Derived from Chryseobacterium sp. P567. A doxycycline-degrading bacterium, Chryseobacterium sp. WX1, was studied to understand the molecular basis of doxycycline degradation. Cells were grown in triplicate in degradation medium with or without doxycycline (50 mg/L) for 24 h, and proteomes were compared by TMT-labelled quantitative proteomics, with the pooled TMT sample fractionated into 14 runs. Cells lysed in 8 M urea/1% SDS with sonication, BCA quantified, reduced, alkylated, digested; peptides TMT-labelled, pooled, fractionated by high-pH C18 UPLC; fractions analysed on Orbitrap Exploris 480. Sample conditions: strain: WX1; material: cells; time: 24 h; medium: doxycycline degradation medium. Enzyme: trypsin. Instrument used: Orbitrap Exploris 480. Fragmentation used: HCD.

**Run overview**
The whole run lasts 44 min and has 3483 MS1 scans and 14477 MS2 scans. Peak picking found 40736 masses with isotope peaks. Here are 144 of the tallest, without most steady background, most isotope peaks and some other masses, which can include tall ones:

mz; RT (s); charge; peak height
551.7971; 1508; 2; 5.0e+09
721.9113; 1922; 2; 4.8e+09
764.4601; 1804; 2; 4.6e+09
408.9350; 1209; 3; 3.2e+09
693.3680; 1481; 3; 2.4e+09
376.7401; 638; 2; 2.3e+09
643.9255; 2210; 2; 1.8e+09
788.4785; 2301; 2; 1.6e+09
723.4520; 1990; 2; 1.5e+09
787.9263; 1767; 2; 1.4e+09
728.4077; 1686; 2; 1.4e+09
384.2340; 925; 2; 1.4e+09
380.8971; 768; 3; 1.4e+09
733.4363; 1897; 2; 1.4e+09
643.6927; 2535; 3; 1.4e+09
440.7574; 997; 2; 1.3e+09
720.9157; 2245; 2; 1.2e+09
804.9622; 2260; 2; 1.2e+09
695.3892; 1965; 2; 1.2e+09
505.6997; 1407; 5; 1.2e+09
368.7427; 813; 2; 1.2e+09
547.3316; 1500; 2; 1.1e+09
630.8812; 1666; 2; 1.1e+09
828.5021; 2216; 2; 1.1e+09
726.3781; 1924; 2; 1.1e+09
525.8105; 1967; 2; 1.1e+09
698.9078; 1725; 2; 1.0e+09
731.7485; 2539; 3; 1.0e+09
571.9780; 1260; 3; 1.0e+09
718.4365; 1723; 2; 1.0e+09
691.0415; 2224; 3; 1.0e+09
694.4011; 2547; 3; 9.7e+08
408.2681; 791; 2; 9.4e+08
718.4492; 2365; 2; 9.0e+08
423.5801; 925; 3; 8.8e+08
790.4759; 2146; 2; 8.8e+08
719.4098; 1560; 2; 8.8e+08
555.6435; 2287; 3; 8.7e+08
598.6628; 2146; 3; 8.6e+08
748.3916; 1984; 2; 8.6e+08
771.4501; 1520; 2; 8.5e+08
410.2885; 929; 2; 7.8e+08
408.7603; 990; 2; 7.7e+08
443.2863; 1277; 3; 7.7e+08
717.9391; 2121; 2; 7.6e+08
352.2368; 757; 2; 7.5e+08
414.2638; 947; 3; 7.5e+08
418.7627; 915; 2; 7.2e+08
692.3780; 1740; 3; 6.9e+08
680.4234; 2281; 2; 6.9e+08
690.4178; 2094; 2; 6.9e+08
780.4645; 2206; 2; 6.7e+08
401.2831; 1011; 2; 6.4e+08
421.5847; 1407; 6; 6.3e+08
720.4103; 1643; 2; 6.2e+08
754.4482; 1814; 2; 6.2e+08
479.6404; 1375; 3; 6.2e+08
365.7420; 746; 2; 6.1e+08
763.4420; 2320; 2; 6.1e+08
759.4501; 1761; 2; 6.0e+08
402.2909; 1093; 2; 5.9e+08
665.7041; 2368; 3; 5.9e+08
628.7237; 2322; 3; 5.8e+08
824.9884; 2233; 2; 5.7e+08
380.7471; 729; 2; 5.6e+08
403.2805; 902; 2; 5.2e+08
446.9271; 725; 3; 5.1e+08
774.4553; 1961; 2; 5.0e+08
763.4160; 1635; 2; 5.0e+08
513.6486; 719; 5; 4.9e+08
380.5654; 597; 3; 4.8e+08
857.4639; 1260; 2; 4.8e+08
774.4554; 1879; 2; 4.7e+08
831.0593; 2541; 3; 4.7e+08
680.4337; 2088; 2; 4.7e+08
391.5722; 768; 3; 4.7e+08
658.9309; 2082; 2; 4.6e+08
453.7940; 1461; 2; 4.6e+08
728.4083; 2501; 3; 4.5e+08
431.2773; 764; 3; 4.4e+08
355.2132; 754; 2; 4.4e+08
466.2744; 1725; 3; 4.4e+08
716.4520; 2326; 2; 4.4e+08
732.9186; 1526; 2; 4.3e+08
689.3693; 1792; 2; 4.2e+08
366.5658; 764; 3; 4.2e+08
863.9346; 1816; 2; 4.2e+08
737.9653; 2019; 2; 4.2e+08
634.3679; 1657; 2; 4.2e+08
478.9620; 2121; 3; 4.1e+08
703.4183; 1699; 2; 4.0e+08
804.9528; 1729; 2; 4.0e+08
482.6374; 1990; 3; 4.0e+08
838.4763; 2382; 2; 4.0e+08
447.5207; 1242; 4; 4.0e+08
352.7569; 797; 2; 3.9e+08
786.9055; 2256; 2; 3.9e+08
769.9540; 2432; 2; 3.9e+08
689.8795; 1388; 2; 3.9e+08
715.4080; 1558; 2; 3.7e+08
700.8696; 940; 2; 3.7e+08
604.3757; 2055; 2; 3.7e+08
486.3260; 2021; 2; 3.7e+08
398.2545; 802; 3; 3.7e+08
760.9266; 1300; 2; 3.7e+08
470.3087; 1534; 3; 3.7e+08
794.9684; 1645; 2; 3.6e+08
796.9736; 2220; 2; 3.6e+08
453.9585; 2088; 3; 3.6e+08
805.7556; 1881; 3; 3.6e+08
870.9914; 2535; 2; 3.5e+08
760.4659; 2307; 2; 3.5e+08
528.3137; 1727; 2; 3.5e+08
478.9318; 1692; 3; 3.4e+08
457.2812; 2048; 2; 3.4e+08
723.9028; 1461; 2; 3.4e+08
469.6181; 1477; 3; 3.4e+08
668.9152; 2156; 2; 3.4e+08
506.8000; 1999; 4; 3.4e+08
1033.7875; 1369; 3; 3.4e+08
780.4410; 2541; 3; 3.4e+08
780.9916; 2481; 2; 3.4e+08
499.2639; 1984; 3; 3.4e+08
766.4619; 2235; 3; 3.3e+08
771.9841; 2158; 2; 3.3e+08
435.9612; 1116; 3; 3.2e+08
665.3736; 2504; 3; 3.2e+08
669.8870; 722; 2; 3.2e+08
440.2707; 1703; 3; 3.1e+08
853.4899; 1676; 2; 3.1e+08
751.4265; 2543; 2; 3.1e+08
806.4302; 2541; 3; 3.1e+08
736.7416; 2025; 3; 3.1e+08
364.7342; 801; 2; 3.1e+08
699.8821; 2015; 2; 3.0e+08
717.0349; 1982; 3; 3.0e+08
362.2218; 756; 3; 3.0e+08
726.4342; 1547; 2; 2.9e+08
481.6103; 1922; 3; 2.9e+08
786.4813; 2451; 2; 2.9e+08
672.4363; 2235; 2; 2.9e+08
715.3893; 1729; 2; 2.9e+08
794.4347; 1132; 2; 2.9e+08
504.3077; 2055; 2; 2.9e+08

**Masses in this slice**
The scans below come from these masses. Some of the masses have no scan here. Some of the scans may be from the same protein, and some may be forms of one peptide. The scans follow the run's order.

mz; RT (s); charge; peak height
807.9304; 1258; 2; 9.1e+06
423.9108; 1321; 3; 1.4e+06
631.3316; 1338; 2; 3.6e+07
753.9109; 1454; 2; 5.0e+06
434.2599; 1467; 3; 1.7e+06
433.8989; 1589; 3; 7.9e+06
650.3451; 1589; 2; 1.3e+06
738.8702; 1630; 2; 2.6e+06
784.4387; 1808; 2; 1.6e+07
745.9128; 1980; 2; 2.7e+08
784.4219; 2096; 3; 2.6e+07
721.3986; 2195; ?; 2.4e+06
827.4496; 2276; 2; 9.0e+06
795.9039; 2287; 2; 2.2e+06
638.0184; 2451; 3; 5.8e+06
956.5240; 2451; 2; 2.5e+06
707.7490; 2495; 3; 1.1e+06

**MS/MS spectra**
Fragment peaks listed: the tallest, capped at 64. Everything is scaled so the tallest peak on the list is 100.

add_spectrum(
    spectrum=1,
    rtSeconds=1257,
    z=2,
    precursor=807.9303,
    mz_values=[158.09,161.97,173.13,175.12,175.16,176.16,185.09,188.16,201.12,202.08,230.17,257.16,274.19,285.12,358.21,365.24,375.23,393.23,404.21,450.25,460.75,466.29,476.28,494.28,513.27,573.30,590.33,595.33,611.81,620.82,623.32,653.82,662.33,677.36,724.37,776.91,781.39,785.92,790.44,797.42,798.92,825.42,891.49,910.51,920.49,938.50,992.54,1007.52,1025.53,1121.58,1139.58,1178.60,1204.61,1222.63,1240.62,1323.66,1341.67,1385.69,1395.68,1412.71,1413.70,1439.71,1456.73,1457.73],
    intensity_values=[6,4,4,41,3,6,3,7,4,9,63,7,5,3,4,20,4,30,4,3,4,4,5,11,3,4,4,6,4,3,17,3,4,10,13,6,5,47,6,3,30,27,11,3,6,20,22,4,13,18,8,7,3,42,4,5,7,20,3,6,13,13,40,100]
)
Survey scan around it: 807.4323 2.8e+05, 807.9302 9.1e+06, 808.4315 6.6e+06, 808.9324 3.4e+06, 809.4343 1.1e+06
Peak assignments: 175.12 = y1 +R, 274.19 = y2 +V, 375.23 = y3 +T, 476.28 = y4 +T, 590.33 = y5 +N, 677.36 = y6 +S, 790.44 = y7 +I, 891.49 = y8 +T, 992.54 = y9 +T, 1121.58 = y10 +E, 1222.63 = y11 +T, 611.81 = y11++, 393.23 = b1 +[+229.1629]-Y, 494.28 = b2 +T, 623.32 = b3 +E, 724.37 = b4 +T, 825.42 = b5 +T, 938.50 = b6 +I, 1025.53 = b7 +S, 1139.58 = b8 +N, 1240.62 = b9 +T, 1341.67 = b10 +T, 158.09 = y1-NH3, 257.16 = y2-NH3, 358.21 = y3-NH3, 573.30 = y5-NH3, 1204.61 = y11-H2O, 920.49 = b6-H2O, 1007.52 = b7-H2O, 1323.66 = b10-H2O, 365.24 = a1, 466.29 = a2, 595.33 = a3, 797.42 = a5, 910.51 = a6, 798.92 = precursor-H2O++, 173.13 = int. IS-CO, 201.12 = int. IS, 230.17 = whole tag
Possible identities: {"[+229.1629]-YTETTISNTTVR": "almost certain"}

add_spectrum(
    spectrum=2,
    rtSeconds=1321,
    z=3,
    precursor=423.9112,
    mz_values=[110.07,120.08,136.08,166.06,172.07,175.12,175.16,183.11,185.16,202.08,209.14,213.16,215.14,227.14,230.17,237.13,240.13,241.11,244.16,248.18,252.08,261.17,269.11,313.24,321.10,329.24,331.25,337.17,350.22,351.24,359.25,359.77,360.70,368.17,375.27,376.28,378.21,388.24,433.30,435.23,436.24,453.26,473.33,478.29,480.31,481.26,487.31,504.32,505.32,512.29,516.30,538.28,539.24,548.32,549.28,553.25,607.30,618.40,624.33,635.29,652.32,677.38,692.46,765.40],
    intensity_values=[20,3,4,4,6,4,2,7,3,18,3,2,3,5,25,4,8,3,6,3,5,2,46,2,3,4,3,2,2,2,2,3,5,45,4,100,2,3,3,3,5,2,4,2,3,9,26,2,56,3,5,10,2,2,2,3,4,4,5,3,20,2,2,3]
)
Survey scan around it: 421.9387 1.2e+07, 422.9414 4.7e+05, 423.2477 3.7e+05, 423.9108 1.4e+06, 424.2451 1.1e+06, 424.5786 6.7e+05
Peak assignments: 376.28 = y1 +K[+229.1629], 505.32 = y2 +E, 618.40 = y3 +L, 269.11 = b2 +MH, 368.17 = b3 +V, 481.26 = b4 +I, 538.28 = b5 +G, 652.32 = b6 +N, 765.40 = b7 +L, 359.25 = y1-NH3, 487.31 = y2-H2O, 244.16 = y2-H2O++, 635.29 = b6-NH3, 241.11 = a2, 453.26 = a4, 624.33 = a6, 172.07 = int. GN, 185.16 = int. VI-CO, 209.14 = int. HV-CO, 213.16 = int. VI, 237.13 = int. HV, 350.22 = int. HVI, 110.07 = Imm-H, 230.17 = whole tag
Possible identities: {"MHVIGNLEK[+229.1629]": "almost certain"}

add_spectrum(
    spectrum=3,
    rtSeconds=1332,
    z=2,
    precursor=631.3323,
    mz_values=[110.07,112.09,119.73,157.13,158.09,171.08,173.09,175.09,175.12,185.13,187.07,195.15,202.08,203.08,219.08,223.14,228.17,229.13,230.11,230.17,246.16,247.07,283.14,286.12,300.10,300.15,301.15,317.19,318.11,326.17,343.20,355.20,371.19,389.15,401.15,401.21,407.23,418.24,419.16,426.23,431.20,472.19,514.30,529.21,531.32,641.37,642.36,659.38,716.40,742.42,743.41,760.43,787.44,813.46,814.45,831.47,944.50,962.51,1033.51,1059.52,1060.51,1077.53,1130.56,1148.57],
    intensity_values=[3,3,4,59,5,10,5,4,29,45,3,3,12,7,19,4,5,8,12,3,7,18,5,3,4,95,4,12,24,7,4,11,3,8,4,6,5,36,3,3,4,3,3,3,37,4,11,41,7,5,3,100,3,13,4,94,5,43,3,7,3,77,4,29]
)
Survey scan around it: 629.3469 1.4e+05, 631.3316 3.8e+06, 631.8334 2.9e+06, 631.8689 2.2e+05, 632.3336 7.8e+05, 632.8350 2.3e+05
Peak assignments: 175.12 = y1 +R, 246.16 = y2 +A, 317.19 = y3 +A, 418.24 = y4 +T, 531.32 = y5 +I, 659.38 = y6 +Q, 760.43 = y7 +T, 831.47 = y8 +A, 962.51 = y9 +M, 1077.53 = y10 +D, 1148.57 = y11 +A, 185.13 = b2 +LA, 300.15 = b3 +D, 431.20 = b4 +M, 158.09 = y1-NH3, 229.13 = y2-NH3, 401.21 = y4-NH3, 514.30 = y5-NH3, 641.37 = y6-H2O, 642.36 = y6-NH3, 742.42 = y7-H2O, 743.41 = y7-NH3, 813.46 = y8-H2O, 814.45 = y8-NH3, 407.23 = y8-H2O++, 944.50 = y9-H2O, 1059.52 = y10-H2O, 1060.51 = y10-NH3, 1130.56 = y11-H2O, 157.13 = a2, 173.09 = int. AT, 175.09 = int. MA-CO, 187.07 = int. AD, 203.08 = int. MA, 219.08 = int. DM-CO, 230.11 = int. TQ, 247.07 = int. DM, 283.14 = int. ATQ-H2O, 301.15 = int. ATQ, 318.11 = int. ADM, 343.20 = int. TQI, 389.15 = int. ADMA, 419.16 = int. DMAT, 112.09 = Imm-R-NH3
Possible identities: {"LADMATQITAAR": "almost certain"}

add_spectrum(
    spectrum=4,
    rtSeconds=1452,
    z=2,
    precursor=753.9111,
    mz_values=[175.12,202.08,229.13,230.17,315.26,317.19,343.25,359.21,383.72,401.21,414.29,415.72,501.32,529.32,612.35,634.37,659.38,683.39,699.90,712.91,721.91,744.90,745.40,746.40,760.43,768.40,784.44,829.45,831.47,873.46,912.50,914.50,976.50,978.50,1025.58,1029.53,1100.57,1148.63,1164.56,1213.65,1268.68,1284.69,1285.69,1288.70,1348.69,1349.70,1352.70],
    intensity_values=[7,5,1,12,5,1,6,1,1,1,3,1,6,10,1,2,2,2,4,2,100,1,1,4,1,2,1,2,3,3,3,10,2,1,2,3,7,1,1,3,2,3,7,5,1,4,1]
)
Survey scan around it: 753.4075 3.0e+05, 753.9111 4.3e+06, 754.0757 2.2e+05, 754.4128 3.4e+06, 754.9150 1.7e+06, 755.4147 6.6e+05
Relative to scan 3, this peptide measures about 245.16 Da heavier. Shared peaks include that scan's y1, y3, y6, y7 and y8.
Peak assignments: 175.12 = y1 +R, 317.19 = y3 +AA, 659.38 = y6 +QIT, 760.43 = y7 +T, 831.47 = y8 +A, 978.50 = y9 +M[+15.9949], 1164.56 = y11 +AD, 343.25 = b1 +[+229.1629]-L, 414.29 = b2 +A, 529.32 = b3 +D, 976.50 = b7, 229.13 = y2-NH3, 401.21 = y4-NH3, 914.50 = y9-CH4SO, 1029.53 = y10-CH4SO, 1100.57 = y11-CH4SO, 612.35 = b4-CH4SO, 683.39 = b5-CH4SO, 784.44 = b6-CH4SO, 912.50 = b7-CH4SO, 1025.58 = b8-CH4SO, 315.26 = a1, 501.32 = a3, 721.91 = precursor-CH4SO++, 744.90 = precursor-H2O++, 230.17 = whole tag, 745.40 = precursor-H2O++ 13C
Possible identities: {"[+229.1629]-LADM[+15.9949]ATQITAAR": "almost certain"}

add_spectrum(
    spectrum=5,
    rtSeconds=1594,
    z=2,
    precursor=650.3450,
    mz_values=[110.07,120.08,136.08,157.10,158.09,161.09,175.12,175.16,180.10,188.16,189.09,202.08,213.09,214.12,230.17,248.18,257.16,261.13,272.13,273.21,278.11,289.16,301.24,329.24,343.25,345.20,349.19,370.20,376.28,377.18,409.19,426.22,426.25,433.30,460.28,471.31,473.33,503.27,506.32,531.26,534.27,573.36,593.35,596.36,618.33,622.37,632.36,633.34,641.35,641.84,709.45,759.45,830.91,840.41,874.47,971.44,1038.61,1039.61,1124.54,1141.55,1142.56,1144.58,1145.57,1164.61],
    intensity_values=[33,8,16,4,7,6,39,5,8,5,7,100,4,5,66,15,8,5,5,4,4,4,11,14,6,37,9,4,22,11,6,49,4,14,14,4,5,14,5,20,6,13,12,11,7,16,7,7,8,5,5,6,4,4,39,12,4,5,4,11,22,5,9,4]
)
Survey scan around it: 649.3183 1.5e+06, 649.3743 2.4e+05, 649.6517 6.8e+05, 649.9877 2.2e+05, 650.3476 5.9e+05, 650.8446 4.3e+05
Peak assignments: 175.12 = y1 +R, 289.16 = y2 +N, 426.22 = y3 +H, 840.41 = y6 +IWD, 971.44 = y7 +M, 329.24 = b1 +[+229.1629]-V, 460.28 = b2 +M, 573.36 = b3 +I, 759.45 = b4 +W, 874.47 = b5 +D, 158.09 = y1-NH3, 272.13 = y2-NH3, 409.19 = y3-NH3, 301.24 = a1, 641.84 = precursor-NH3++, 110.07 = Imm-H, 230.17 = whole tag
Possible identities: {"[+229.1629]-VMIWDHNR": "almost certain"}

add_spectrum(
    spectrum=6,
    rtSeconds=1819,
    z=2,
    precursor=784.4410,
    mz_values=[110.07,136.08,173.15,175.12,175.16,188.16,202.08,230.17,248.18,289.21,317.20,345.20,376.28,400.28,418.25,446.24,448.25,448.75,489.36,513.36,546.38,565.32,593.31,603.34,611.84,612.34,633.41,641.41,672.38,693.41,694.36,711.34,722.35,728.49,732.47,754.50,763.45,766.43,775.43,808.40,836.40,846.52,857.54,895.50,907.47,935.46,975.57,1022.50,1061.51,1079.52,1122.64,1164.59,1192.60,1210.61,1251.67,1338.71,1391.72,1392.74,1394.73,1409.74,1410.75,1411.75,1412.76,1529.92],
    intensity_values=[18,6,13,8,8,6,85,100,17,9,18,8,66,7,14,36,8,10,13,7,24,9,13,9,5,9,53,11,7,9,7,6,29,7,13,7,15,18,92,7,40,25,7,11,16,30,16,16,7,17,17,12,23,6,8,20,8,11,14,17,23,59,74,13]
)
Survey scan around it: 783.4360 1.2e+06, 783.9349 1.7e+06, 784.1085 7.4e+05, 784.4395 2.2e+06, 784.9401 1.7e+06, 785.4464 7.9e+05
Peak assignments: 376.28 = y1 +K[+229.1629], 489.36 = y2 +L, 546.38 = y3 +G, 633.41 = y4 +S, 732.47 = y5 +V, 846.52 = y6 +N, 975.57 = y7 +E, 1122.64 = y8 +F, 1251.67 = y9 +E, 317.20 = b1 +[+229.1629]-S, 446.24 = b2 +E, 593.31 = b3 +F, 722.35 = b4 +E, 836.40 = b5 +N, 935.46 = b6 +V, 1022.50 = b7 +S, 1079.52 = b8 +G, 1192.60 = b9 +L, 1061.51 = b8-H2O, 289.21 = a1, 418.25 = a2, 565.32 = a3, 694.36 = a4, 808.40 = a5, 907.47 = a6, 775.43 = precursor-H2O++, 230.17 = whole tag
Possible identities: {"[+229.1629]-SEFENVSGLK[+229.1629]": "almost certain"}

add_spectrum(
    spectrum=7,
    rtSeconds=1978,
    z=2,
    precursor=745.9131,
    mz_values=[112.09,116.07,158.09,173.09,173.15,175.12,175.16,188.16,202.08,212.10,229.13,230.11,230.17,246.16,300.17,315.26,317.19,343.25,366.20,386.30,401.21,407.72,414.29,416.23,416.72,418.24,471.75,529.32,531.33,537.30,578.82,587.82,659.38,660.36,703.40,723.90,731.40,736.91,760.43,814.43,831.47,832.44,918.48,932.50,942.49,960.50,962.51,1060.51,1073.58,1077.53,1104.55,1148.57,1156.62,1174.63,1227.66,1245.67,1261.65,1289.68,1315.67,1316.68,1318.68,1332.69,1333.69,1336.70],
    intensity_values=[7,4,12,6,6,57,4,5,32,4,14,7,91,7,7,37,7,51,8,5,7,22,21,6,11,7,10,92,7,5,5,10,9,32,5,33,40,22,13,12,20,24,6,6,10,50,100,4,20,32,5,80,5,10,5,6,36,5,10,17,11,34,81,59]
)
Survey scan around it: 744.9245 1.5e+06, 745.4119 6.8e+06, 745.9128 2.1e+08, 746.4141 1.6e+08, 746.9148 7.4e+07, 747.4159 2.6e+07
Relative to scan 3, the neutral mass is about 229.16 Da heavier. The peaks in common include scan 3's y4, y5, y6, y7, y8, y9, y10 and y11. Moved by the same mass: scan 3's b2 to 414.29, b3 to 529.32, b4 to 660.36.
Peak assignments: 175.12 = y1 +R, 246.16 = y2 +A, 317.19 = y3 +A, 418.24 = y4 +T, 531.33 = y5 +I, 659.38 = y6 +Q, 760.43 = y7 +T, 831.47 = y8 +A, 416.23 = y8++, 962.51 = y9 +M, 1077.53 = y10 +D, 1148.57 = y11 +A, 343.25 = b1 +[+229.1629]-L, 414.29 = b2 +A, 529.32 = b3 +D, 660.36 = b4 +M, 731.40 = b5 +A, 832.44 = b6 +T, 960.50 = b7 +Q, 1073.58 = b8 +I, 1174.63 = b9 +T, 1245.67 = b10 +A, 158.09 = y1-NH3, 229.13 = y2-NH3, 300.17 = y3-NH3, 401.21 = y4-NH3, 407.72 = y8-NH3++, 1060.51 = y10-NH3, 814.43 = b6-H2O, 942.49 = b7-H2O, 1156.62 = b9-H2O, 1227.66 = b10-H2O, 315.26 = a1, 386.30 = a2, 703.40 = a5, 932.50 = a7, 736.91 = precursor-H2O++, 173.09 = int. AT, 212.10 = int. TQ-H2O, 230.11 = int. TQ, 112.09 = Imm-R-NH3, 230.17 = whole tag
Possible identities: {"[+229.1629]-LADMATQITAAR": "almost certain"}

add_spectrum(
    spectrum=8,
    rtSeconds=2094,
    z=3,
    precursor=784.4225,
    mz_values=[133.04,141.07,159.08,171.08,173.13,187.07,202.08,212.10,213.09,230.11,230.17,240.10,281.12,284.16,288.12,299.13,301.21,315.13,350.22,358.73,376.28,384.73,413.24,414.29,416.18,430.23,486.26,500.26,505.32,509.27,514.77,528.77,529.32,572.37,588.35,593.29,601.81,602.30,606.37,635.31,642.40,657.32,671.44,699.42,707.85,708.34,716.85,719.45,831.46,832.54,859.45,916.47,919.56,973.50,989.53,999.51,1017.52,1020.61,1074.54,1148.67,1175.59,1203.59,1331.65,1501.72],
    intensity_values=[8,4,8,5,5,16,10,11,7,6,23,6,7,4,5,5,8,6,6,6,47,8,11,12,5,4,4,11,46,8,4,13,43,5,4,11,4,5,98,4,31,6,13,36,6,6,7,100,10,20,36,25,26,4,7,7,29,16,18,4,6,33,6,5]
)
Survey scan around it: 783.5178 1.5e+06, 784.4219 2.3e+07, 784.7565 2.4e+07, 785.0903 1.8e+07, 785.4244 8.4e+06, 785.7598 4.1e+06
Peak assignments: 376.28 = y1 +K[+229.1629], 505.32 = y2 +E, 606.37 = y3 +T, 719.45 = y4 +L, 832.54 = y5 +I, 919.56 = y6 +S, 1020.61 = y7 +T, 1148.67 = y8 +Q, 301.21 = b1 +[+229.1629]-A, 414.29 = b2 +I, 529.32 = b3 +D, 642.40 = b4 +L, 699.42 = b5 +G, 859.45 = b6 +C[+57.0215], 916.47 = b7 +G, 1017.52 = b8 +T, 1074.54 = b9 +G, 1203.59 = b10 +E, 1331.65 = b11 +Q, 588.35 = y3-H2O, 999.51 = b8-H2O, 1501.72 = b13-H2O, 831.46 = a6, 989.53 = a8, 1175.59 = a10, 141.07 = int. GT-H2O, 159.08 = int. GT, 187.07 = int. GE, 212.10 = int. QT-H2O, 230.11 = int. QT, 288.12 = int. TGE, 315.13 = int. GEQ, 416.18 = int. TGEQ, 430.23 = int. QTSI, 133.04 = Imm-C(cam), 230.17 = whole tag
Possible identities: {"[+229.1629]-AIDLGC[+57.0215]GTGEQTSILTEK[+229.1629]": "almost certain"}

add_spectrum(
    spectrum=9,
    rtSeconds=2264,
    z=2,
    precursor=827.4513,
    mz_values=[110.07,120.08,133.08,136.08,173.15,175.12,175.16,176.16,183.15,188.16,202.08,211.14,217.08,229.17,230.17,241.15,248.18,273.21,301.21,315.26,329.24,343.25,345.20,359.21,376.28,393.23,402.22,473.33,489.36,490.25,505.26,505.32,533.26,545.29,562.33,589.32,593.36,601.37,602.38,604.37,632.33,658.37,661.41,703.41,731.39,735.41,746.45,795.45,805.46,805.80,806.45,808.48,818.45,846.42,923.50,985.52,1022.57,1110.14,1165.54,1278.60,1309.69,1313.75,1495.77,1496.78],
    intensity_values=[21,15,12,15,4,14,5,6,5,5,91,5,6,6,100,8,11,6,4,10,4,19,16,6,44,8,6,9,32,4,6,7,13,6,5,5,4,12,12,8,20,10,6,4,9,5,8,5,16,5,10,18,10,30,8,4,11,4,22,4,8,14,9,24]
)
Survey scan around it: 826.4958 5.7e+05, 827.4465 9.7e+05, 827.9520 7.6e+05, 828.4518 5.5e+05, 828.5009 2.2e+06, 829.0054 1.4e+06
Peak assignments: 376.28 = y1 +K[+229.1629], 489.36 = y2 +I, 661.41 = y4 +GD, 808.48 = y5 +F, 923.50 = y6 +D, 1022.57 = y7 +V, 1309.69 = y10 +GMV, 345.20 = b1 +[+229.1629]-N[+0.9840], 402.22 = b2 +G, 533.26 = b3 +M, 632.33 = b4 +V, 731.39 = b5 +V, 846.42 = b6 +D, 1165.54 = b9 +FGD, 505.26 = a3, 818.45 = precursor-H2O++, 120.08 = Imm-F, 230.17 = whole tag
Possible identities: {"[+229.1629]-N[+0.9840]GMVVDFGDIK[+229.1629]": "almost certain"}

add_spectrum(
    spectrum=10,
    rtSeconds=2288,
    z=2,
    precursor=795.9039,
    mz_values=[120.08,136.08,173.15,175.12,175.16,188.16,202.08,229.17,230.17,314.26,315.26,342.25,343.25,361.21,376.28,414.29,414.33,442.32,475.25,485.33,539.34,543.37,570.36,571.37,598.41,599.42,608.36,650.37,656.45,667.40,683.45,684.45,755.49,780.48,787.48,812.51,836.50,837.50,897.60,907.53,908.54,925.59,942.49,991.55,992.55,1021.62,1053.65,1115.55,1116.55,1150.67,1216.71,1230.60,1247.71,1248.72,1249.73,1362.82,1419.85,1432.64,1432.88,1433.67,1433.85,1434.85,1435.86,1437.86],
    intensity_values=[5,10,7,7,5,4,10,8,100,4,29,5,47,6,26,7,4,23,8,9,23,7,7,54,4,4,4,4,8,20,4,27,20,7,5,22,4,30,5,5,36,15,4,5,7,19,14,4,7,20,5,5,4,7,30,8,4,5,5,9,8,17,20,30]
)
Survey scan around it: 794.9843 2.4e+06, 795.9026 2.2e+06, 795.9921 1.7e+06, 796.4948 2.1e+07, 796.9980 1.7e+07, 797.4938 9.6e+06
Peak assignments: 175.12 = y1 +R, 1115.55 = y8, 361.21 = b1 +[+229.1629]-M, 475.25 = b2 +N, 942.49 = b6, 120.08 = Imm-F, 136.08 = Imm-Y, 230.17 = whole tag, 1116.55 = y8 13C
Possible identities: {"[+229.1629]-MNPIQEYFYR isolated at M+1": "about even"}

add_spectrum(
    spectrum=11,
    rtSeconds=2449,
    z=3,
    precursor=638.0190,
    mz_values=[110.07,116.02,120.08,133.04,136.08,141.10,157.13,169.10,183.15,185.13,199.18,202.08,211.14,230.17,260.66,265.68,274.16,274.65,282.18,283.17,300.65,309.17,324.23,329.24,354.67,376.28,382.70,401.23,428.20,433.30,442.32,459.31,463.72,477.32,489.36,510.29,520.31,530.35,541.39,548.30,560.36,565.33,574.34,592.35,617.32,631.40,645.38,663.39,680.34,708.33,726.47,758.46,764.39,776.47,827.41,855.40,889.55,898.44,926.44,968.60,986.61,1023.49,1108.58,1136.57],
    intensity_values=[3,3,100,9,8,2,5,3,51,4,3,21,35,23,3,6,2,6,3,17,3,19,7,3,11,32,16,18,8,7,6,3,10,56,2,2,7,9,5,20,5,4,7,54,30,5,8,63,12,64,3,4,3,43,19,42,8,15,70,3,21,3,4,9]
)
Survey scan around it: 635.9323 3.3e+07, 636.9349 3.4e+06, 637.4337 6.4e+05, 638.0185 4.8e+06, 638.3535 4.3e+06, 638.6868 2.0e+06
Peak assignments: 376.28 = y1 +K[+229.1629], 477.32 = y2 +T, 592.35 = y3 +D, 663.39 = y4 +A, 776.47 = y5 +I, 889.55 = y6 +I, 986.61 = y7 +P, 401.23 = b2 +[+229.1629]-GN, 548.30 = b3 +F, 708.33 = b4 +C[+57.0215], 855.40 = b5 +F, 926.44 = b6 +A, 1023.49 = b7 +P, 1136.57 = b8 +I, 459.31 = y2-H2O, 574.34 = y3-H2O, 645.38 = y4-H2O, 758.46 = y5-H2O, 968.60 = y7-H2O, 520.31 = a3, 680.34 = a4, 827.41 = a5, 898.44 = a6, 1108.58 = a8, 141.10 = int. AP-CO, 157.13 = int. IA-CO, 169.10 = int. AP, 183.15 = int. PI-CO, 185.13 = int. IA, 211.14 = int. PI, 282.18 = int. API, 324.23 = int. PII, 510.29 = int. PIIAD, 120.08 = Imm-F, 133.04 = Imm-C(cam), 230.17 = whole tag
Possible identities: {"[+229.1629]-GNFC[+57.0215]FAPIIADTK[+229.1629]": "almost certain"}

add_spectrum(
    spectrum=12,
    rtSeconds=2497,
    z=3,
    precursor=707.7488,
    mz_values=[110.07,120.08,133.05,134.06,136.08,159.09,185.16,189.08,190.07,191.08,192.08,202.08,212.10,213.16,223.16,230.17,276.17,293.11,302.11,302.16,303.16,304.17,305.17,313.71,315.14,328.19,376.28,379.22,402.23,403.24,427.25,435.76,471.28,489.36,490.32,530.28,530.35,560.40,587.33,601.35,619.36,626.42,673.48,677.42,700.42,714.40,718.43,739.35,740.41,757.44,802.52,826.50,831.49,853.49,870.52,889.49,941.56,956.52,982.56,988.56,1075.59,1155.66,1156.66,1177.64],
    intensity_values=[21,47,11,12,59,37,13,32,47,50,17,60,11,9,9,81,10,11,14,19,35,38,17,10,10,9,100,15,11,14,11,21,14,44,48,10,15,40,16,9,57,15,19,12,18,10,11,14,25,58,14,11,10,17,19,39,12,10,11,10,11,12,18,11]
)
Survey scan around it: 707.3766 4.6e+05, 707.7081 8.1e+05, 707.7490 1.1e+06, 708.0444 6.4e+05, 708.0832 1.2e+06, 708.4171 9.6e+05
Peak assignments: 376.28 = y1 +K[+229.1629], 489.36 = y2 +L, 560.40 = y3 +A, 673.48 = y4 +L, 802.52 = y5 +E, 587.33 = b4, 700.42 = b5 +L, 757.44 = b6 +G, 870.52 = b7 +I, 941.56 = b8 +A, 1156.66 = b11 +SGA, 740.41 = b6-NH3, 853.49 = b7-NH3, 427.25 = int. ELAL, 136.08 = Imm-Y, 230.17 = whole tag
Possible identities: {"[+229.1629]-ASQALGIASGAYELALK[+229.1629]": "almost certain"}

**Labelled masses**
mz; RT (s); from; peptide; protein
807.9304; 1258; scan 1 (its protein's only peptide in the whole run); [+229.1629]-YTETTISNTTVR; Uncharacterized protein (A0A411DMI5) (rests on one peptide)
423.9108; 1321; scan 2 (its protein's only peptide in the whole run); MHVIGNLEK[+229.1629]; Isoprenyl transferase (A0A1Z3W5E1) (rests on one peptide)
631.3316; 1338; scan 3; LADMATQITAAR; Cyclohex-1-ene-1-carbonyl-CoA dehydrogenase (A0A411DLF9)
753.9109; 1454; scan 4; [+229.1629]-LADM[+15.9949]ATQITAAR; Cyclohex-1-ene-1-carbonyl-CoA dehydrogenase (A0A411DLF9)
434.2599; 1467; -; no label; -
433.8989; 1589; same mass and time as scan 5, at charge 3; [+229.1629]-VMIWDHNR; Glycosyl hydrolase (A0AAD1DXK9)
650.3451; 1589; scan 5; [+229.1629]-VMIWDHNR; Glycosyl hydrolase (A0AAD1DXK9)
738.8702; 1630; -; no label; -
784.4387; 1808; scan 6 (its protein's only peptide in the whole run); [+229.1629]-SEFENVSGLK[+229.1629]; MCE family protein (A0A411DTN3) (rests on one peptide)
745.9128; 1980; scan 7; [+229.1629]-LADMATQITAAR; Cyclohex-1-ene-1-carbonyl-CoA dehydrogenase (A0A411DLF9)
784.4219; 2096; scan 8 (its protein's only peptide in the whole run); [+229.1629]-AIDLGC[+57.0215]GTGEQTSILTEK[+229.1629]; Methyltransferase domain-containing protein (A0A411DTG7) (rests on one peptide)
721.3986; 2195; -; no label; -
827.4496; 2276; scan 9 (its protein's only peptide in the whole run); [+229.1629]-N[+0.9840]GMVVDFGDIK[+229.1629]; 6-carboxy-5,6,7,8-tetrahydropterin synthase (A0A5R9PNX5) (rests on one peptide)
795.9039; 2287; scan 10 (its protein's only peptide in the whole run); [+229.1629]-MNPIQEYFYR isolated at M+1 (only a guess); DUF1801 domain-containing protein (A0A411DR97), if the peptide is right (rests on one peptide)
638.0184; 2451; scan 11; [+229.1629]-GNFC[+57.0215]FAPIIADTK[+229.1629]; Glycosyl hydrolase (A0AAD1DXK9) (or a close relative)
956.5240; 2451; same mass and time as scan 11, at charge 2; [+229.1629]-GNFC[+57.0215]FAPIIADTK[+229.1629]; Glycosyl hydrolase (A0AAD1DXK9) (or a close relative)
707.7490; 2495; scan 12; [+229.1629]-ASQALGIASGAYELALK[+229.1629]; Cyclohex-1-ene-1-carbonyl-CoA dehydrogenase (A0A411DLF9)

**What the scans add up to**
- Scans 3, 4, 7 and 12: 2 peptides of Cyclohex-1-ene-1-carbonyl-CoA dehydrogenase (EU348_08455, A0A411DLF9, Chryseobacterium indologenes). These scans cover residues 247-263 and 285-296 of its 379 residues.
- Scans 5 and 11: 2 peptides of Glycosyl hydrolase (EG352_01755, A0AAD1DXK9, Chryseobacterium indologenes). These scans cover residues 266-273 and 382-394 of its 479 residues. 1 of the peptides could also come from a close relative.